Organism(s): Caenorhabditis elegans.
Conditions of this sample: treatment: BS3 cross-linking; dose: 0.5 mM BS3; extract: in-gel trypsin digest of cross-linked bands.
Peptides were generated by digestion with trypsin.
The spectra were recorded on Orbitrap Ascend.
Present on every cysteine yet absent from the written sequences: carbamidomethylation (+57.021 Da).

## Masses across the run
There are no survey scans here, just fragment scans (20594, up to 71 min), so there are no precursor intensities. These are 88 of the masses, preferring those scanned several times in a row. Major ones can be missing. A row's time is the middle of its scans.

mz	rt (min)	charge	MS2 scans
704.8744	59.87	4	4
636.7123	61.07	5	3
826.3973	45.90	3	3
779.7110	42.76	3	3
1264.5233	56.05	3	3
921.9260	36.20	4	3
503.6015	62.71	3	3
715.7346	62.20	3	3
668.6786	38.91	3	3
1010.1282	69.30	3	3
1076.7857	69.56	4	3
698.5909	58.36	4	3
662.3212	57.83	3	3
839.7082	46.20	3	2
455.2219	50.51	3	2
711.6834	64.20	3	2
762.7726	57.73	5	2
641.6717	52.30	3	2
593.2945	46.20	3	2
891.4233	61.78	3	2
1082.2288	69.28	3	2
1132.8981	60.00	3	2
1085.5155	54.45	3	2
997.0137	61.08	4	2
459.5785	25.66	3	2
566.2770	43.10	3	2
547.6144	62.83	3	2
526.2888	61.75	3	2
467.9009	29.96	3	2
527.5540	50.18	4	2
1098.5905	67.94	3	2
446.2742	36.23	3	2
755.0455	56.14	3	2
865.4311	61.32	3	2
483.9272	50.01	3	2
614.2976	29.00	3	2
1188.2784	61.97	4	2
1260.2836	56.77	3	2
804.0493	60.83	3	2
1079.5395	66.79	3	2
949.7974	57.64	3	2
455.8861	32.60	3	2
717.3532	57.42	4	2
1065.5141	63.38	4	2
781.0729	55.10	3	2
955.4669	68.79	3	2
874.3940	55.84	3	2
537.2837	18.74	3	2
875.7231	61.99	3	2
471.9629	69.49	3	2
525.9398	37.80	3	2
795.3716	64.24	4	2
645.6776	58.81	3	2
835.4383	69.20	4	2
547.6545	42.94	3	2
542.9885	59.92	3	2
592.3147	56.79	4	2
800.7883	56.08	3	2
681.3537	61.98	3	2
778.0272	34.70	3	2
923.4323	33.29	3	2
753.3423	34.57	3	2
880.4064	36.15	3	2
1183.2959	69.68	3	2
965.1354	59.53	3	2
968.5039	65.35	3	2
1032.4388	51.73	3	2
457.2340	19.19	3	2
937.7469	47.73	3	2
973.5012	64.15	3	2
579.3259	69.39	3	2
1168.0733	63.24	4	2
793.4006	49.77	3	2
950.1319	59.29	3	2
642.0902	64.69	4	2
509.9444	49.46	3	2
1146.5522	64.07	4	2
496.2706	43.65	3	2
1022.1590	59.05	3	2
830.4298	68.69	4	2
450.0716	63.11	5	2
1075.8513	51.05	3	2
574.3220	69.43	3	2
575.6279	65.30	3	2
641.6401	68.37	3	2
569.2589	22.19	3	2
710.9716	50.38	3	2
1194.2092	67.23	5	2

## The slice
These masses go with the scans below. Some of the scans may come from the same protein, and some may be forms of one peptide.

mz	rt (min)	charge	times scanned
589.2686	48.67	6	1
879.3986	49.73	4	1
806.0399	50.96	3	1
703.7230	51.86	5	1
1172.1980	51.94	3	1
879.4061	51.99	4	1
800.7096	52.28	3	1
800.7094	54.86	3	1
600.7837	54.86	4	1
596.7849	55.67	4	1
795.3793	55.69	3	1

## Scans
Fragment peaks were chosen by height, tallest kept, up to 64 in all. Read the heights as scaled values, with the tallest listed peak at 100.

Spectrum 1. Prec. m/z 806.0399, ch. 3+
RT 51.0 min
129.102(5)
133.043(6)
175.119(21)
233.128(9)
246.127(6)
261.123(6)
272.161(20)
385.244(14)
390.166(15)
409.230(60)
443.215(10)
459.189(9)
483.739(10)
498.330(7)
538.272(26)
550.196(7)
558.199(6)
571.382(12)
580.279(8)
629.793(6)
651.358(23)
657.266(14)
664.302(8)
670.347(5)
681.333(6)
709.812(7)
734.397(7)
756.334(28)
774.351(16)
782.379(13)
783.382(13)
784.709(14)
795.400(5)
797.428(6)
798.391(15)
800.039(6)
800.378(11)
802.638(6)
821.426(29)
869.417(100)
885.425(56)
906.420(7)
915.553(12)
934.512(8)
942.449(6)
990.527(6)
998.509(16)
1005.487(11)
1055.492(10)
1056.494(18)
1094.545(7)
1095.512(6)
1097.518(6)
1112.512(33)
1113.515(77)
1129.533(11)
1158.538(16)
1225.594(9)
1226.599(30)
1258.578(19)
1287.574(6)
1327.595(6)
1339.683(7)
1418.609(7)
Sequences that fit:
- M[Oxidation]TDGHVVLPYECISM[Oxidation]IEPHR | 0.99
Fragment ions: imm C(cam) 133.043, y1 175.119, y4-NH3++ 261.123, int. PYE 390.166, y3 409.230, y7++ 443.215, b9++ 483.739, y4 538.272, int. PYEC 550.196, b5 558.199, b11++ 629.793, y5 651.358, b6 657.266, b12++ 709.812, y6-CH4SO 734.397, b7 756.334, y12++ 774.351, precursor-CH4SO+++ 784.709, y6 798.391, precursor-H2O+++ 800.039, precursor-H2O+++ M+1 800.378, y7-CH4SO 821.426, b8 869.417, y7 885.425, y8-CH4SO 934.512, y8 998.509, y9-CH4SO 1094.545, b10 1129.533, y9 1158.538, b11 1258.578, y10 1287.574, b12 1418.609

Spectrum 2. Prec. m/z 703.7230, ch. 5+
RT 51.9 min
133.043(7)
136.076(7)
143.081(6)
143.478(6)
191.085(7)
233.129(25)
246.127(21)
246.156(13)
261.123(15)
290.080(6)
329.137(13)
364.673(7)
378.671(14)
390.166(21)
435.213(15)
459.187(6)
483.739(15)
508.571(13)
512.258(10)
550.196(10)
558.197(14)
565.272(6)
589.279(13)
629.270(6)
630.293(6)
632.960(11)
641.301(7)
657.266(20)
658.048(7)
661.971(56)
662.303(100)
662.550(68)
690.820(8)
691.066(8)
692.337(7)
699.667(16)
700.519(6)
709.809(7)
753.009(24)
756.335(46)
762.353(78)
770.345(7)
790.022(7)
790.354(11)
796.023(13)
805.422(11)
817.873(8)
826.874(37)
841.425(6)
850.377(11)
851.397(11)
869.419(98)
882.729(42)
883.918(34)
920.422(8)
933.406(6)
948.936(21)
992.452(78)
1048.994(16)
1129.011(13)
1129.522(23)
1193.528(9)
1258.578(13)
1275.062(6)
Compared with scan 1, the neutral mass is about 1098.48 Da heavier. Shared peaks include that scan's b5, b6, b7, b8, b9++, b11 and b12++. Moved by the same mass, divided by the ion's charge: that scan's y7++ to 992.452 (y16++ here).
Sequences that fit:
- M[Oxidation]TDGHVVLPYECISMIEPHREAYEEHEAR | 0.99
Fragment ions: imm C(cam) 133.043, imm Y 136.076, int. PY-CO 233.129, y2 246.156, int. PY 261.123, int. EC 290.080, b6++ 329.137, b7++ 378.671, int. PYE 390.166, b8++ 435.213, b9++ 483.739, y12+++ 508.571, y4 512.258, int. PYEC 550.196, b5 558.197, b10++ 565.272, y14+++ 589.279, a6 629.270, y15+++ 632.960, y5 641.301, b6 657.266, y16+++ 661.971, y16+++ M+1 662.303, b7-CH4SO 692.337, y17+++ 699.667, b12++ 709.809, y18+++ 753.009, b7 756.335, y12++ 762.353, y6 770.345, y19+++ 796.023, b8-CH4SO 805.422, y13-H2O++ 817.873, y13++ 826.874, a8 841.425, y20+++ 850.377, b8 869.419, y21+++ 882.729, y22+++ 920.422, y7 933.406, y15++ 948.936, y16++ 992.452, y17++ 1048.994, y18++ 1129.011, y19++ 1193.528, b11 1258.578, y20++ 1275.062

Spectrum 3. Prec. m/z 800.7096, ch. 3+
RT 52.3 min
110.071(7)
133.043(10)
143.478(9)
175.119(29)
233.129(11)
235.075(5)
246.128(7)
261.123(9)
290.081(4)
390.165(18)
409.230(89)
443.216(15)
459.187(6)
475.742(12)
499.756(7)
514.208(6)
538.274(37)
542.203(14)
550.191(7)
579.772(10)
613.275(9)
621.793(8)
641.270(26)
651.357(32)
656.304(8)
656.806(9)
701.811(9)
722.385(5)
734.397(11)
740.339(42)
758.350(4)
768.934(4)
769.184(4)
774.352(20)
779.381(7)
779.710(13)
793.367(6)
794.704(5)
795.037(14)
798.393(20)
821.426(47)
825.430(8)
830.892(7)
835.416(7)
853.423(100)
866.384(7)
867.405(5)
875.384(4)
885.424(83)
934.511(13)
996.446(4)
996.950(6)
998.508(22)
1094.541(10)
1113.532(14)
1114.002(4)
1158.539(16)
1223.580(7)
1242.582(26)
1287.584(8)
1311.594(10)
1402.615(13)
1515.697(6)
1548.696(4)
Relative to scan 1, the neutral mass is about 15.99 Da lighter. The peaks in common include scan 1's y5, y6, y7, y7++, y8, y9, y10 and y12++. Moved by the same mass, divided by the ion's charge: scan 1's b5 to 542.203, b6 to 641.270, b7 to 740.339, b8 to 853.423, b9++ to 475.742.
Sequences that fit:
- MTDGHVVLPYECISM[Oxidation]IEPHR | 0.99
Fragment ions: imm H 110.071, imm C(cam) 133.043, y1 175.119, int. SM[Oxidation] 235.075, y4-NH3++ 261.123, int. EC 290.081, int. PYE 390.165, y3 409.230, y7++ 443.216, b9++ 475.742, y8++ 499.756, a5 514.208, y4 538.274, b5 542.203, y9++ 579.772, a6 613.275, b11++ 621.793, b6 641.270, y5 651.357, b12++ 701.811, y6-CH4SO 734.397, b7 740.339, b13++ 758.350, y12++ 774.352, precursor-CH4SO+++ 779.381, precursor-CH4SO+++ M+1 779.710, precursor-H2O+++ 794.704, precursor-NH3+++ 795.037, y6 798.393, y7-CH4SO 821.426, a8 825.430, y13++ 830.892, b8-H2O 835.416, b8 853.423, b15-H2O++ 866.384, b15++ 875.384, y7 885.424, y8-CH4SO 934.511, b17++ 996.446, b17++ M+1 996.950, y8 998.508, y9-CH4SO 1094.541, b10 1113.532, y9 1158.539, y10-CH4SO 1223.580, b11 1242.582, y10 1287.584, b12 1402.615, b13 1515.697

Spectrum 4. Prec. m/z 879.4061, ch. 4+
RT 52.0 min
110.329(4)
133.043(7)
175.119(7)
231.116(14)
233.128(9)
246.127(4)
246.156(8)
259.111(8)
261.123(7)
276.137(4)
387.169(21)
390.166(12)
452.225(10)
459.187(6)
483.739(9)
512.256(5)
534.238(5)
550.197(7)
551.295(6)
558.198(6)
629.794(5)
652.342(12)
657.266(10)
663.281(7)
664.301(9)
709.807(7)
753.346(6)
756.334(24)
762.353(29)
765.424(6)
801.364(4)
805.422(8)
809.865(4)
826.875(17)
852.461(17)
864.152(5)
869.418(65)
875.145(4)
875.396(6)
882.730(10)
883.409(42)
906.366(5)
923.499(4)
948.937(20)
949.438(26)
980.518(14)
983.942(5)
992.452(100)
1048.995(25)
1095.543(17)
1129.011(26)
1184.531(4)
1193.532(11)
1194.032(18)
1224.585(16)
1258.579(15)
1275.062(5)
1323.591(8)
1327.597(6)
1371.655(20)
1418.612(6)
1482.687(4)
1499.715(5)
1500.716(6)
The same neutral mass as scan 2, in a different charge state and at about the same time. The peaks in common include that scan's y13++, y15++, y16++, y17++, y18++, y19++, y20++ and y21+++.
Sequences that fit:
- M[Oxidation]TDGHVVLPYECISMIEPHREAYEEHEAR | 0.90
Fragment ions: imm C(cam) 133.043, y1 175.119, int. PY-CO 233.128, y2 246.156, int. PY 261.123, int. PYE 390.166, b9++ 483.739, y4 512.256, int. PYEC 550.197, b5 558.198, b11++ 629.794, b6 657.266, int. PYECI 663.281, b12++ 709.807, y12-H2O++ 753.346, b7 756.334, y12++ 762.353, b8-CH4SO 805.422, b14++ 809.865, y13++ 826.875, b8 869.418, precursor-NH3++++ 875.145, precursor-NH3++++ M+1 875.396, y21+++ 882.730, y14++ 883.409, y15++ 948.937, y15++ M+1 949.438, y16-NH3++ 983.942, y16++ 992.452, y17++ 1048.995, y18++ 1129.011, y19-H2O++ 1184.531, y19++ 1193.532, y19++ M+1 1194.032, b11 1258.579, y20++ 1275.062, y21++ 1323.591, b12 1418.612

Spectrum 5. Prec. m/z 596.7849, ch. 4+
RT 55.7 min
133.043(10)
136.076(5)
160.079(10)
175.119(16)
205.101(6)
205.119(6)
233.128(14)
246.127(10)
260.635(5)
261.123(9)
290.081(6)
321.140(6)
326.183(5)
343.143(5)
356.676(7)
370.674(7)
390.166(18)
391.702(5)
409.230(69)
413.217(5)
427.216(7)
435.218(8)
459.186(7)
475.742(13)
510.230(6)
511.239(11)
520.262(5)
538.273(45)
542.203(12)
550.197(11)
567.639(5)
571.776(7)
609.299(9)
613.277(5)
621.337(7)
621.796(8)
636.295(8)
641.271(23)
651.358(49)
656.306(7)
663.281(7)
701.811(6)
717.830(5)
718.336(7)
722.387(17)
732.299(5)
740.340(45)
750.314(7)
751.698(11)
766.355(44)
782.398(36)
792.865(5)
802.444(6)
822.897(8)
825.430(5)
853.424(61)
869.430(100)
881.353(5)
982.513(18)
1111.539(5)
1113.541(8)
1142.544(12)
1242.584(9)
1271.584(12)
Against scan 3, the neutral mass is about 16.00 Da lighter. Shared peaks include scan 3's b10, b11, b11++, b12++, y1, y3, y4 and y5. Moved by the same mass, divided by the ion's charge: that scan's y6 to 782.398, y7 to 869.430, y7++ to 435.218, y8 to 982.513, y9 to 1142.544.
Sequences that fit:
- MTDGHVVLPYECISMIEPHR | 0.99
Fragment ions: imm C(cam) 133.043, imm Y 136.076, y1 175.119, a2 205.101, y3++ 205.119, int. PY-CO 233.128, y4-H2O++ 260.635, int. PY 261.123, int. EC 290.081, b6++ 321.140, y5++ 326.183, b7++ 370.674, int. PYE 390.166, y6++ 391.702, y3 409.230, b8++ 427.216, y7++ 435.218, b9++ 475.742, y12+++ 511.239, y4-H2O 520.262, y4 538.273, b5 542.203, int. PYEC 550.197, y9++ 571.776, a6 613.277, b11++ 621.796, y10++ 636.295, b6 641.271, y5 651.358, int. PYECI 663.281, b12++ 701.811, y11++ 717.830, y11++ M+1 718.336, b7 740.340, int. PYECIS 750.314, y19+++ 751.698, y12++ 766.355, y6 782.398, b14-H2O++ 792.865, y13++ 822.897, a8 825.430, b8 853.424, y7 869.430, y8 982.513, b10 1113.541, y9 1142.544, b11 1242.584, y10 1271.584

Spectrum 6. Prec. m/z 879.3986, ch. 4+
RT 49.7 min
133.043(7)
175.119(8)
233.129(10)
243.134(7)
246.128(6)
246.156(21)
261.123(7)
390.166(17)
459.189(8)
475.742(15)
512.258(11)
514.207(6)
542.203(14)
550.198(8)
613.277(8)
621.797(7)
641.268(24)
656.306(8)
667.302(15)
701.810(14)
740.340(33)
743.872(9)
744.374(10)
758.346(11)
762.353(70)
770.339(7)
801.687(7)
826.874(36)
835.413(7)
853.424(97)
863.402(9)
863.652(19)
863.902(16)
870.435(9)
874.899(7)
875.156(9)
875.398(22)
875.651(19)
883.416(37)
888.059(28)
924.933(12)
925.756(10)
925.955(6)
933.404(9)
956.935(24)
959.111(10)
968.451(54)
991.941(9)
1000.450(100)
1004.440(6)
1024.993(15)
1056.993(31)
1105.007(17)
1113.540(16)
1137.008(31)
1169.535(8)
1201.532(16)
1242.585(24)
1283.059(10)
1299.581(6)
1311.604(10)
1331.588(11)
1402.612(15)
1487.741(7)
The same neutral mass as scan 2, at another charge, but 2 min earlier. A modification may sit on another residue here, which would move the fragments between the two sites. The peaks in common include scan 2's y2, y4, y6, y7, y12++ and y13++.
Sequences that fit:
- MTDGHVVLPYECISM[Oxidation]IEPHREAYEEHEAR | 0.99
Fragment ions: imm C(cam) 133.043, y1 175.119, int. PY-CO 233.129, int. IE 243.134, y2 246.156, int. PY 261.123, int. PYE 390.166, b9++ 475.742, y4 512.258, a5 514.207, b5 542.203, int. PYEC 550.198, a6 613.277, b11++ 621.797, b6 641.268, y16+++ 667.302, b12++ 701.810, b7 740.340, b13++ 758.346, y12++ 762.353, y6 770.339, y13++ 826.874, b8-H2O 835.413, b8 853.424, precursor-CH4SO++++ 863.402, precursor-CH4SO++++ M+1 863.652, precursor-CH4SO++++ M+2 863.902, precursor-H2O++++ 874.899, precursor-H2O++++ M+1 875.156, y14++ 883.416, y21+++ 888.059, y15-CH4SO++ 924.933, y22+++ 925.756, y7 933.404, y15++ 956.935, y16-CH4SO++ 968.451, y16-NH3++ 991.941, y16++ 1000.450, y8 1004.440, y17-CH4SO++ 1024.993, y17++ 1056.993, y18-CH4SO++ 1105.007, b10 1113.540, y18++ 1137.008, y19-CH4SO++ 1169.535, y19++ 1201.532, b11 1242.585, y20++ 1283.059, y21-CH4SO++ 1299.581, y21++ 1331.588, b12 1402.612

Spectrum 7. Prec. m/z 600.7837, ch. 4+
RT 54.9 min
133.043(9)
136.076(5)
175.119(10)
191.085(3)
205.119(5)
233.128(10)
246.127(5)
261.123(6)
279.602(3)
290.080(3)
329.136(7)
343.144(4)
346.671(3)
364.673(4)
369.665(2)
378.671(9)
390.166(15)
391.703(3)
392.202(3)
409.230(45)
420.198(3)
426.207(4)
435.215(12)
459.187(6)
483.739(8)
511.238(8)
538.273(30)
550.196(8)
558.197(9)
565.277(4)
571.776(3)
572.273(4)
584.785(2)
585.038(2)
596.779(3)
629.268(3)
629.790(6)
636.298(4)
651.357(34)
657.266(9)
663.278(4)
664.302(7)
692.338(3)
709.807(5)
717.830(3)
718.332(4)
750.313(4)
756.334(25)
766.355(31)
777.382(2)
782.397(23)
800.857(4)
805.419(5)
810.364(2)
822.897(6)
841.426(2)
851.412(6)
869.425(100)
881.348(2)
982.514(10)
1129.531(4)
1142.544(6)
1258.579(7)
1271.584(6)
Same neutral mass as scan 3, in a different charge state, but 3 min later. A modification may sit on another residue here, which would move the fragments between the two sites. Recurring here: that scan's y1, y3, y4 and y5.
Sequences that fit:
- M[Oxidation]TDGHVVLPYECISMIEPHR | 0.99
Fragment ions: imm C(cam) 133.043, imm Y 136.076, y1 175.119, y3++ 205.119, int. PY-CO 233.128, int. PY 261.123, b5++ 279.602, int. EC 290.080, b6++ 329.136, b7-H2O++ 369.665, b7++ 378.671, int. PYE 390.166, y6++ 391.703, y3-NH3 392.202, y3 409.230, b8-H2O++ 426.207, b8++ 435.215, b9++ 483.739, y12+++ 511.238, y4 538.273, int. PYEC 550.196, b5 558.197, y9++ 571.776, precursor-CH4SO++++ 584.785, precursor-CH4SO++++ M+1 585.038, a6 629.268, b11++ 629.790, y10++ 636.298, y5 651.357, b6 657.266, int. PYECI 663.278, b7-CH4SO 692.338, b12++ 709.807, y11++ 717.830, y11++ M+1 718.332, int. PYECIS 750.313, b7 756.334, b13++ 766.355, y6 782.397, b14-H2O++ 800.857, b8-CH4SO 805.419, y13++ 822.897, a8 841.426, b8-H2O 851.412, b8 869.425, y8 982.514, b10 1129.531, y9 1142.544, b11 1258.579, y10 1271.584

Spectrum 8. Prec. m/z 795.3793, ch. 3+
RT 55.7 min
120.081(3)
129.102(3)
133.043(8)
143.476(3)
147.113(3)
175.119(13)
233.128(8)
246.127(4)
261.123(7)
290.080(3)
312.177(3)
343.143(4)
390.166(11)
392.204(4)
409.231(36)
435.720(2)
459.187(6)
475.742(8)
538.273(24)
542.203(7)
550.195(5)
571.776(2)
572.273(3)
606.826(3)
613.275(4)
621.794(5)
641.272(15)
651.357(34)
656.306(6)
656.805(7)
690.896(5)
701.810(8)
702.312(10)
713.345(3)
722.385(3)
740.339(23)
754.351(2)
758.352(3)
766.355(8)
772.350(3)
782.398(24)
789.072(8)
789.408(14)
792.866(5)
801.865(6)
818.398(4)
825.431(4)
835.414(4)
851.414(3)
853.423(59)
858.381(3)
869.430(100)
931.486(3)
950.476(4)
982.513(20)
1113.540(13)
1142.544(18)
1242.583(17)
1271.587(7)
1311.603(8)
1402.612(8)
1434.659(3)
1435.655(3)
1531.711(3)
The same neutral mass as scan 5, in a different charge state and at about the same time. The peaks in common include that scan's y5, y6, y7, y8, y9, y9++, y10 and y12++.
Sequences that fit:
- MTDGHVVLPYECISMIEPHR | 0.99
Fragment ions: imm C(cam) 133.043, y1 175.119, int. PY-CO 233.128, int. PY 261.123, int. EC 290.080, y2 312.177, int. PYE 390.166, y3-NH3 392.204, y3 409.231, b9++ 475.742, y4 538.273, b5 542.203, int. PYEC 550.195, y9++ 571.776, y9++ M+1 572.273, a6 613.275, b11++ 621.794, b6 641.272, y5 651.357, b12++ 701.810, b12++ M+1 702.312, b7 740.339, b13++ 758.352, y12++ 766.355, y6 782.398, b14-H2O++ 792.866, b14++ 801.865, a8 825.431, b8-H2O 835.414, y7-H2O 851.414, b8 853.423, b15-H2O++ 858.381, y7 869.430, b9 950.476, y8 982.513, b10 1113.540, y9 1142.544, b11 1242.583, y10 1271.587, b12 1402.612, y11 1434.659, y11 M+1 1435.655, y12 1531.711

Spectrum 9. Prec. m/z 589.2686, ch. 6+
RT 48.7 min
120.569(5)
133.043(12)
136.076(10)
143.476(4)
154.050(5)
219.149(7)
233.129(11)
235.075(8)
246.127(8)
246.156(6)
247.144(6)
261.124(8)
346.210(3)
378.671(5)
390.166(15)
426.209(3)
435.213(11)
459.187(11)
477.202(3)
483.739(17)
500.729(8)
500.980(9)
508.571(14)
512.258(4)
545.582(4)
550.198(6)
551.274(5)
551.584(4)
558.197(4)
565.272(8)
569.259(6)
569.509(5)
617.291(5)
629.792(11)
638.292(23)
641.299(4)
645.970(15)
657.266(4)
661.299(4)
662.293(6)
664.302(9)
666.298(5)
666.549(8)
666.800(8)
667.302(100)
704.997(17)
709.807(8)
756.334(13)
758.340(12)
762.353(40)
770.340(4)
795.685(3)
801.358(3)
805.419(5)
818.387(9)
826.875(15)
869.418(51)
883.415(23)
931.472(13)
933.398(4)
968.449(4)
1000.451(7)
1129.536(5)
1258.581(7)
Relative to scan 4, this peptide measures about 15.97 Da heavier. Shared peaks include that scan's b11, b11++, b12++, y2, y4, y12++, y13++ and y14++. Shifted by that mass, divided by the ion's charge: scan 4's y16++ to 1000.451.
Sequences that fit:
- M[Oxidation]TDGHVVLPYECISM[Oxidation]IEPHREAYEEHEAR | 0.99
Fragment ions: imm C(cam) 133.043, imm Y 136.076, int. PY-CO 233.129, int. SM[Oxidation] 235.075, y2 246.156, int. PY 261.124, b7++ 378.671, int. PYE 390.166, b8-H2O++ 426.209, b8++ 435.213, int. SM[Oxidation]IE 477.202, b9++ 483.739, y12+++ 508.571, y4 512.258, int. PYEC 550.198, y13+++ 551.584, b5 558.197, b10++ 565.272, b11++ 629.792, y15+++ 638.292, y5 641.299, b6 657.266, y16+++ 667.302, y17+++ 704.997, b12++ 709.807, b7 756.334, y18+++ 758.340, y12++ 762.353, y6 770.340, y19+++ 801.358, b8-CH4SO 805.419, y13++ 826.875, b8 869.418, y14++ 883.415, y7 933.398, y16-CH4SO++ 968.449, y16++ 1000.451, b10 1129.536, b11 1258.581

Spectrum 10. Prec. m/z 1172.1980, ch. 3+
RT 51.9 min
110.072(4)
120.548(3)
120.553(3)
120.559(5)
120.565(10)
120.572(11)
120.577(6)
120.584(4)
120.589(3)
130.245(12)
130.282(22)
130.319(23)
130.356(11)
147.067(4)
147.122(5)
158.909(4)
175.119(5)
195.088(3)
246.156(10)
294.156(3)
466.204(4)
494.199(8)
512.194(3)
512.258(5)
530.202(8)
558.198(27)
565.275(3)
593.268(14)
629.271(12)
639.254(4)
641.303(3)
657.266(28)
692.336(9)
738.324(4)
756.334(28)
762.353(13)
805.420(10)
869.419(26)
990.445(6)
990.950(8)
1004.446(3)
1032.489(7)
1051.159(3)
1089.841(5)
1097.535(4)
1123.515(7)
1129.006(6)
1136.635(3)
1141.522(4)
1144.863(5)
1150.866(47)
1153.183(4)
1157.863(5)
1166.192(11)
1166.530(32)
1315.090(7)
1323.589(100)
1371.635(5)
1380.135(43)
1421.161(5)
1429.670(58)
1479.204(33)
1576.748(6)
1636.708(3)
Same neutral mass as scan 2, at another charge and at about the same time. Recurring here: scan 2's b7, b8, b10++, y2, y4, y5, y12++ and y18++.
Sequences that fit:
- M[Oxidation]TDGHVVLPYECISMIEPHREAYEEHEAR | 0.90
Fragment ions: imm H 110.072, y1 175.119, int. GH 195.088, y2 246.156, int. GHV 294.156, b5-CH4SO 494.199, y4 512.258, a5 530.202, b5 558.198, b10++ 565.275, b6-CH4SO 593.268, a6 629.271, b6-H2O 639.254, y5 641.303, b6 657.266, b7-CH4SO 692.336, b7-H2O 738.324, b7 756.334, y12++ 762.353, b8-CH4SO 805.420, b8 869.419, y8 1004.446, y26+++ 1051.159, y18++ 1129.006, precursor-CH4SO+++ 1150.866, precursor-H2O+++ 1166.192, precursor-NH3+++ 1166.530, y21++ 1323.589, y22++ 1380.135, y23-NH3++ 1421.161, y23++ 1429.670, y24++ 1479.204

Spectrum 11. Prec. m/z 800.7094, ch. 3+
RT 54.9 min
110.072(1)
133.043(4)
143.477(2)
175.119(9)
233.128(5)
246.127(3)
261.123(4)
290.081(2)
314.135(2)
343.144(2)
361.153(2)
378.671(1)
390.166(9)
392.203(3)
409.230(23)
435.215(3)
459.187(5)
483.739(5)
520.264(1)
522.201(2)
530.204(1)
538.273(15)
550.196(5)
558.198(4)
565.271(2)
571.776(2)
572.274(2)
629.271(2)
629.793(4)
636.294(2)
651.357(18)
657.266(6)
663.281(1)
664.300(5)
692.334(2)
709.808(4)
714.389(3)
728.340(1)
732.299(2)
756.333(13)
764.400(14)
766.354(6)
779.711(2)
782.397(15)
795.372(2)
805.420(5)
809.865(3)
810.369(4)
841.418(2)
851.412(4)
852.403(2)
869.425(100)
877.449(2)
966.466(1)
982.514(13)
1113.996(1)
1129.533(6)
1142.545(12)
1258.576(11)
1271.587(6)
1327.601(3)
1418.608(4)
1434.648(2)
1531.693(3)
Same precursor as scan 3, but 3 min later. A modification may sit on another residue here, which would move the fragments between the two sites. The peaks in common include that scan's y1, y3, y4 and y5.
Sequences that fit:
- M[Oxidation]TDGHVVLPYECISMIEPHR | 0.99
Fragment ions: imm H 110.072, imm C(cam) 133.043, y1 175.119, int. PY-CO 233.128, int. PY 261.123, int. EC 290.081, int. CIS-H2O 343.144, int. CIS 361.153, b7++ 378.671, int. PYE 390.166, y3-NH3 392.203, y3 409.230, b8++ 435.215, b9++ 483.739, y4-H2O 520.264, a5 530.204, y4 538.273, int. PYEC 550.196, b5 558.198, b10++ 565.271, y9++ 571.776, y9++ M+1 572.274, a6 629.271, b11++ 629.793, y10++ 636.294, y5 651.357, b6 657.266, int. PYECI 663.281, b7-CH4SO 692.334, b12++ 709.808, a7 728.340, b7 756.333, b13++ 766.354, y6 782.397, b8-CH4SO 805.420, b14++ 809.865, b14++ M+1 810.369, a8 841.418, b8-H2O 851.412, y7-NH3 852.403, b8 869.425, b9 966.466, y8 982.514, b10 1129.533, y9 1142.545, b11 1258.576, y10 1271.587, b12 1418.608, y11 1434.648, b13 1531.693

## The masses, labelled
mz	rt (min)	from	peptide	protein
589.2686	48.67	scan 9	M[Oxidation]TDGHVVLPYECISM[Oxidation]IEPHREAYEEHEAR	dpy-27
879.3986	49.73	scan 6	MTDGHVVLPYECISM[Oxidation]IEPHREAYEEHEAR	dpy-27
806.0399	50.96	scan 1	M[Oxidation]TDGHVVLPYECISM[Oxidation]IEPHR	dpy-27
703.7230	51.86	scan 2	M[Oxidation]TDGHVVLPYECISMIEPHREAYEEHEAR	dpy-27
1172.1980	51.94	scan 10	M[Oxidation]TDGHVVLPYECISMIEPHREAYEEHEAR	dpy-27
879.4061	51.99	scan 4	M[Oxidation]TDGHVVLPYECISMIEPHREAYEEHEAR	dpy-27
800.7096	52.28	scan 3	MTDGHVVLPYECISM[Oxidation]IEPHR	dpy-27
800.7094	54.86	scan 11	M[Oxidation]TDGHVVLPYECISMIEPHR	dpy-27
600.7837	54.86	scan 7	M[Oxidation]TDGHVVLPYECISMIEPHR	dpy-27
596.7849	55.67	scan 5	MTDGHVVLPYECISMIEPHR	dpy-27
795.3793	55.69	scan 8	MTDGHVVLPYECISMIEPHR	dpy-27

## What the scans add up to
- Scans 1, 2, 3, 4, 5, 6, 7, 8, 9, 10 and 11: 2 peptides of Chromosome condensation protein dpy-27 (dpy-27, P48996). These scans cover residues 1083-1111 of its 1469 residues.